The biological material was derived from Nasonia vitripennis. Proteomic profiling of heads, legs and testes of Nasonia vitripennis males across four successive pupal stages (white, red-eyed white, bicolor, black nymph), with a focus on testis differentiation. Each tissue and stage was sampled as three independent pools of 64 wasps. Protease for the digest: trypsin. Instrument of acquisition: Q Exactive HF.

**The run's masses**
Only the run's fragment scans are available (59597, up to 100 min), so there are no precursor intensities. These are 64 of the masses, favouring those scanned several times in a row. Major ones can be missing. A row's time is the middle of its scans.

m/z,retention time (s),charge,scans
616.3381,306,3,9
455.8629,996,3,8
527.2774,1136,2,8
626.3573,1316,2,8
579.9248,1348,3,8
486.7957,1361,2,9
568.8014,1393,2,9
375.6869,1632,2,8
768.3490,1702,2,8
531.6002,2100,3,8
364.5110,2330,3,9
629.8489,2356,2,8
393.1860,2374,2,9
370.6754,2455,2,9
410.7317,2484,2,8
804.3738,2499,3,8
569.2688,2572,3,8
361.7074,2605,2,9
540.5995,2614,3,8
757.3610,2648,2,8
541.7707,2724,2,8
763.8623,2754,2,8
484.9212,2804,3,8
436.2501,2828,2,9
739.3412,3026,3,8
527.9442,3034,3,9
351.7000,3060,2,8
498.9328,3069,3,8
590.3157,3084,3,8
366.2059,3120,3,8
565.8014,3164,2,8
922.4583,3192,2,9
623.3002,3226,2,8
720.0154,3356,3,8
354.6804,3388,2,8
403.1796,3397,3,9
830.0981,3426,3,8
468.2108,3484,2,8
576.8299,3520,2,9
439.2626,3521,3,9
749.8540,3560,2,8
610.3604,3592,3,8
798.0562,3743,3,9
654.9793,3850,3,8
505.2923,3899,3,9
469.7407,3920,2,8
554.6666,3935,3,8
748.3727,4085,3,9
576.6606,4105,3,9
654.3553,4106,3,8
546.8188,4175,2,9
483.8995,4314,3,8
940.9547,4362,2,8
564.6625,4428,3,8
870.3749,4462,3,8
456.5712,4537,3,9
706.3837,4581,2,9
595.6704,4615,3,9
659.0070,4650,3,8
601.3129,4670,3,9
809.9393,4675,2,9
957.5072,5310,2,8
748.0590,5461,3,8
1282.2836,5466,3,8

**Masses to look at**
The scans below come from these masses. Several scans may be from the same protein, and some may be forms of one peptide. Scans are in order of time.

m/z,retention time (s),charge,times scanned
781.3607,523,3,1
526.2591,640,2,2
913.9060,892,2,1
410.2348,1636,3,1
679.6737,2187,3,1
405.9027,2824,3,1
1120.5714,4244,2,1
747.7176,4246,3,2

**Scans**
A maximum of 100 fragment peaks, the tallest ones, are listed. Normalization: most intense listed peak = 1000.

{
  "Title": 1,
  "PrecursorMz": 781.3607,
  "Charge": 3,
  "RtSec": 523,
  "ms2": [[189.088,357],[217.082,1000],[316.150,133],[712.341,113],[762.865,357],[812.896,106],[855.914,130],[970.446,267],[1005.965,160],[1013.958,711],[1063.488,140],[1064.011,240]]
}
Marked peaks: 712.341 y14++, 762.865 y15++, 855.914 y17++, 970.446 y19++, 1013.958 y20++, 1063.488 y21++, 217.082 b2, 316.150 b3, 189.088 a2
Best match: SEVSNDSVTSNSSNASNKKGDSK - probable

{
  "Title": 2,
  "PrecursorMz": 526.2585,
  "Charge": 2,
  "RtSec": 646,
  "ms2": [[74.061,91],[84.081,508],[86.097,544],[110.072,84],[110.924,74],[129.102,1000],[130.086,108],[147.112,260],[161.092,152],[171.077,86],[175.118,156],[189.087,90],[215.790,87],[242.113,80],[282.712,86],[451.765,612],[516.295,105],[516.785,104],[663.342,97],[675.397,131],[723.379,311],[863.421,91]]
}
Marked peaks: -
Best match: unknown

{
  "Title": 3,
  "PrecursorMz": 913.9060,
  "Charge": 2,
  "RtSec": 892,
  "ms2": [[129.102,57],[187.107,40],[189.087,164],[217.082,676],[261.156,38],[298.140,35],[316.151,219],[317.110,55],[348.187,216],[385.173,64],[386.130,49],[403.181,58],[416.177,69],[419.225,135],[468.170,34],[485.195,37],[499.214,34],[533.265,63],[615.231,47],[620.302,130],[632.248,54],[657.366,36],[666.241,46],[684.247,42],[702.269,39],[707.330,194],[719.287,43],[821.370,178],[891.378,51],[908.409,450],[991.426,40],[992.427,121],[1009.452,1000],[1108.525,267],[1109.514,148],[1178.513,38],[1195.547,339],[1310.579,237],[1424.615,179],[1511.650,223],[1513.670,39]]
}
Marked peaks: 261.156 y2, 348.187 y3, 419.225 y4, 533.265 y5, 620.302 y6, 707.330 y7, 821.370 y8, 908.409 y9, 1009.452 y10, 1108.525 y11, 1195.547 y12, 1310.579 y13, 1424.615 y14, 1511.650 y15, 217.082 b2, 316.151 b3, 403.181 b4, 632.248 b6, 719.287 b7, 129.102 y1-H2O, 891.378 y9-NH3, 991.426 y10-H2O, 992.427 y10-NH3, 1178.513 y12-NH3, 298.140 b3-H2O, 385.173 b4-H2O, 499.214 b5-H2O, 615.231 b6-NH3, 702.269 b7-NH3, 189.087 a2, 187.107 VS internal, 317.110 SND internal, 416.177 VSND internal
Best match: SEVSNDSVTSNSSNASNK - confident

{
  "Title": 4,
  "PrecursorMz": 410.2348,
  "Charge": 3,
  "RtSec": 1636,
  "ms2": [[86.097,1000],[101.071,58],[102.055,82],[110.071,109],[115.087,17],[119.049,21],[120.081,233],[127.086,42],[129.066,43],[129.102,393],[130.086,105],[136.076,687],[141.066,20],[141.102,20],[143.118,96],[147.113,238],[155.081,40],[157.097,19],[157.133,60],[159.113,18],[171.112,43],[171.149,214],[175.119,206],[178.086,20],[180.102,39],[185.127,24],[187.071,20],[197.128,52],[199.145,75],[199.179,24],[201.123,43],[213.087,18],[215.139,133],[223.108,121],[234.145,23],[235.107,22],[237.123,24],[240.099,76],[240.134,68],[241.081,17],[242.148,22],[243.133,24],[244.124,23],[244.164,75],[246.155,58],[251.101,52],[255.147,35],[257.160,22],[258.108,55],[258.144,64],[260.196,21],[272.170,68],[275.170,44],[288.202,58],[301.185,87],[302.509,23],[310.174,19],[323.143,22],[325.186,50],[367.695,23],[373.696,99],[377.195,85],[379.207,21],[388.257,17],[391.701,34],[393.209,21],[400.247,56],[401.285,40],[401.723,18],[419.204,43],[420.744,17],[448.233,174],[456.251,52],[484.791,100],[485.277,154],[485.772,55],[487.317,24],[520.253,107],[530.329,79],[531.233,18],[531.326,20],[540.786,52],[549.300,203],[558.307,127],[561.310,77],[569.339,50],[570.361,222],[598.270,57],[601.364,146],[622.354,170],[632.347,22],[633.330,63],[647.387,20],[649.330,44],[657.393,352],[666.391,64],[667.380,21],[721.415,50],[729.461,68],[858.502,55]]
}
Marked peaks: 175.119 y1, 288.202 y2, 401.285 y3, 530.329 y4, 601.364 y5, 301.185 y5++, 729.461 y6, 858.502 y7, 558.307 y9++, 243.133 b2, 420.744 y7-H2O++, 549.300 y9-H2O++, 215.139 a2, 86.097 immonium L/I, 101.071 immonium Q, 102.055 immonium E
Best match: IEQEKAELLR - confident

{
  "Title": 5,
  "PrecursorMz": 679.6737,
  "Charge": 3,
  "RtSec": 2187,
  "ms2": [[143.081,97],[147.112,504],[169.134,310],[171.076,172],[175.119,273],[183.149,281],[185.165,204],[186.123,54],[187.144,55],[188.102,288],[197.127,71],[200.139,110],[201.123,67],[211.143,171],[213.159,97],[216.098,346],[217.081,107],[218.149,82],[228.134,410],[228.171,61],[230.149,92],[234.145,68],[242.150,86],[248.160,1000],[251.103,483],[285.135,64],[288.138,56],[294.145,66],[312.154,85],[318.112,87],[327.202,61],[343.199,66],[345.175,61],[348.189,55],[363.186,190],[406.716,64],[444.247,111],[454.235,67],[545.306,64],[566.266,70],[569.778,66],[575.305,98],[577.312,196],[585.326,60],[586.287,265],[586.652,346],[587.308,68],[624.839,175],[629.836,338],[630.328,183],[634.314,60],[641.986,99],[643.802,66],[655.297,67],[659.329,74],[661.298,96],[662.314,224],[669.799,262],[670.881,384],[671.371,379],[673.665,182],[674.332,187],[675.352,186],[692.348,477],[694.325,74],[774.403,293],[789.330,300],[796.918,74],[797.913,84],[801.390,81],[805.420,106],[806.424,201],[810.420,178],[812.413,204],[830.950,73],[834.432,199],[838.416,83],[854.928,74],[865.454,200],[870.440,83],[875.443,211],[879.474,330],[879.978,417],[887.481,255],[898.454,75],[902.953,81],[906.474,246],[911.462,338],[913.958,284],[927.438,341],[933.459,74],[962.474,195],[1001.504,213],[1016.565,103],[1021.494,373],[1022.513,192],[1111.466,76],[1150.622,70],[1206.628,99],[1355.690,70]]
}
Marked peaks: 147.112 y1, 248.160 y2, 363.186 y3, 577.312 y5, 692.348 y6, 805.420 y7, 906.474 y8, 1021.494 y9, 575.305 y10++, 624.839 y11++, 796.918 y14++, 911.462 y16++, 216.098 b2, 789.330 b7, 566.266 b10++, 230.149 y2-H2O, 345.175 y3-H2O, 674.332 y6-H2O, 902.953 y16-NH3++, 188.102 a2, 673.665 precursor-H2O+++, 343.199 KDV internal, 444.247 TKDV internal
Best match: NTNDTKDVKDTIDTIDTK - confident

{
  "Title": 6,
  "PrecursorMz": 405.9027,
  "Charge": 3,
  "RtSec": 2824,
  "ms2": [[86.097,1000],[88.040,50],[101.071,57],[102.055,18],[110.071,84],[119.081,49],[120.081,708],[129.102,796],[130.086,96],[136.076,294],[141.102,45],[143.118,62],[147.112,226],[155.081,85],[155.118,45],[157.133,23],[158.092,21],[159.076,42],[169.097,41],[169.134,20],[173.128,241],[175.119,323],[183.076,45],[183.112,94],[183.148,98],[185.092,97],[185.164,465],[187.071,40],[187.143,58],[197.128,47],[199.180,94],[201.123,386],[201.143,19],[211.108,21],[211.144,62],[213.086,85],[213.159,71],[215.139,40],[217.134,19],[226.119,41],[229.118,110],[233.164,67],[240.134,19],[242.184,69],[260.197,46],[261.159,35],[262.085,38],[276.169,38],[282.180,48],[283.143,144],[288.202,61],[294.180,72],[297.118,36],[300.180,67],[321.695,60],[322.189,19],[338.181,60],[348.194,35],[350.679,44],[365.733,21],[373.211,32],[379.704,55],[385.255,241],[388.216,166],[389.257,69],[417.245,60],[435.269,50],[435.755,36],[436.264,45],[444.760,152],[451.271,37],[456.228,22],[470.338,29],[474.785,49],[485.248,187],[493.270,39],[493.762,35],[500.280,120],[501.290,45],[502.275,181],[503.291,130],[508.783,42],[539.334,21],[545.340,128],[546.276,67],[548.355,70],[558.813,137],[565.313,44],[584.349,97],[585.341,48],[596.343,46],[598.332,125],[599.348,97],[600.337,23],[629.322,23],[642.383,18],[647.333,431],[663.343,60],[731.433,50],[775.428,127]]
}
Marked peaks: 175.119 y1, 417.245 y3, 647.333 y5, 775.428 y6, 388.216 y6++, 444.760 y7++, 502.275 y8++, 558.813 y9++, 213.159 b2, 158.092 y1-NH3, 629.322 y5-H2O, 379.704 y6-NH3++, 435.755 y7-H2O++, 493.270 y8-H2O++, 493.762 y8-NH3++, 185.164 a2, 86.097 immonium L/I, 88.040 immonium D, 102.055 immonium E
Best match: VIDLKTELER - confident

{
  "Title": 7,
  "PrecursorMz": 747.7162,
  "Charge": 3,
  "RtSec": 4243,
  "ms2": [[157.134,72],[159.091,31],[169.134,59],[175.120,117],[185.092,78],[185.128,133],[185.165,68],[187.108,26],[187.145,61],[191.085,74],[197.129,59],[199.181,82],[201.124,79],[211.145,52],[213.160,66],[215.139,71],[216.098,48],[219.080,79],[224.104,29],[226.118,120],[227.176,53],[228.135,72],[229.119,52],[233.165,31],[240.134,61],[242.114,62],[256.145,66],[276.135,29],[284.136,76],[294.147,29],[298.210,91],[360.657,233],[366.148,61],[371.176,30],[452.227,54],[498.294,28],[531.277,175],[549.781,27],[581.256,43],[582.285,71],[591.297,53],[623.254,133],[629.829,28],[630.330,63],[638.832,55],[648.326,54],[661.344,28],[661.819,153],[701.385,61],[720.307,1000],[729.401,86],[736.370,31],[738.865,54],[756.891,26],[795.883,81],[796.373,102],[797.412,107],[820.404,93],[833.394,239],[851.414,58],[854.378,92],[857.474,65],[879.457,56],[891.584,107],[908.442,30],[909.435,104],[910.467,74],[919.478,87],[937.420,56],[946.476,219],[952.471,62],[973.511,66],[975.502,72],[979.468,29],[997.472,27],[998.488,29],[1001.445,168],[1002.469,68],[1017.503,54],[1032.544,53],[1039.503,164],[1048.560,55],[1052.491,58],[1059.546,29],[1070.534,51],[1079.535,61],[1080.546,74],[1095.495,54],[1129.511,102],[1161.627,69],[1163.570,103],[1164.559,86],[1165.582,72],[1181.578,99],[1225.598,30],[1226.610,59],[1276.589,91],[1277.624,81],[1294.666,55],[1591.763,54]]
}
Marked peaks: 175.120 y1, 623.254 y6, 720.307 y7, 360.657 y7++, 833.394 y8, 946.476 y9, 1059.546 y10, 185.128 b2, 298.210 b3, 498.294 b5, 797.412 b8, 1080.546 b11, 1181.578 b12, 1294.666 b13, 1163.570 b12-H2O, 1164.559 b12-NH3, 1277.624 b13-NH3, 157.134 a2, 224.104 PSG-H2O internal, 242.114 PSG internal
Best match: ALIAEGQNPGETLIIPSGGSC(cam)R isolated at M+1 - confident

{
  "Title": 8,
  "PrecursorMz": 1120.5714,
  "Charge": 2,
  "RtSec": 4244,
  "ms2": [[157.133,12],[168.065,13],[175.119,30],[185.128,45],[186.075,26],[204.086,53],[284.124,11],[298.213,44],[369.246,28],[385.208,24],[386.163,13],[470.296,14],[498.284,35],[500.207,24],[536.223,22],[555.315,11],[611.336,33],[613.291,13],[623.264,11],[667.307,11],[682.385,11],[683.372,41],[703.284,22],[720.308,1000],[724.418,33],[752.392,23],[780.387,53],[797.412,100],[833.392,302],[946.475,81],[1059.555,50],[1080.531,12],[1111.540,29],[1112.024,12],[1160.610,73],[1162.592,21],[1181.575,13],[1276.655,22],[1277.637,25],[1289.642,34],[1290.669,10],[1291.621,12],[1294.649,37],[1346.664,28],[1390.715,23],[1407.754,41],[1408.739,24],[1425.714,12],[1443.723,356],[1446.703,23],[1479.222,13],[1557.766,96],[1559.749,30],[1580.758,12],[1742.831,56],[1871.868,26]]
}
Marked peaks: 175.119 y1, 536.223 y5, 623.264 y6, 720.308 y7, 833.392 y8, 946.475 y9, 1059.555 y10, 1160.610 y11, 1289.642 y12, 1346.664 y13, 1443.723 y14, 1557.766 y15, 1742.831 y17, 1871.868 y18, 185.128 b2, 298.213 b3, 369.246 b4, 498.284 b5, 555.315 b6, 683.372 b7, 797.412 b8, 1080.531 b11, 1181.575 b12, 1294.649 b13, 1407.754 b14, 703.284 y7-NH3, 1425.714 y14-H2O, 780.387 b8-NH3, 1276.655 b13-H2O, 1277.637 b13-NH3, 1390.715 b14-NH3, 157.133 a2, 470.296 a5, 284.124 PGE internal, 386.163 AEGQ internal, 611.336 PGETLI internal
Best match: ALIAEGQNPGETLIIPSGGSC(cam)R - confident

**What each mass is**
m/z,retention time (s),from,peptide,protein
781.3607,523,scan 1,SEVSNDSVTSNSSNASNKKGDSK,SAFB-like transcription modulator (A0A7M7Q293)
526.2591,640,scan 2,no label,-
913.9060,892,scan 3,SEVSNDSVTSNSSNASNK,SAFB-like transcription modulator (A0A7M7Q293)
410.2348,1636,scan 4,IEQEKAELLR,SAFB-like transcription modulator (A0A7M7Q293)
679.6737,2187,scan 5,NTNDTKDVKDTIDTIDTK,SAFB-like transcription modulator (A0A7M7Q293)
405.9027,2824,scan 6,VIDLKTELER,SAFB-like transcription modulator (A0A7M7Q293)
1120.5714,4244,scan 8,ALIAEGQNPGETLIIPSGGSC(cam)R,SAFB-like transcription modulator (A0A7M7Q293)
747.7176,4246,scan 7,ALIAEGQNPGETLIIPSGGSC(cam)R isolated at M+1,SAFB-like transcription modulator (A0A7M7Q293)

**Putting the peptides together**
- Scans 1, 3, 4, 5, 6, 7 and 8: 6 peptides of SAFB-like transcription modulator (A0A7M7Q293). These scans cover residues 14-23, 42-63, 100-117, 295-317 and 648-657 of its 961 residues.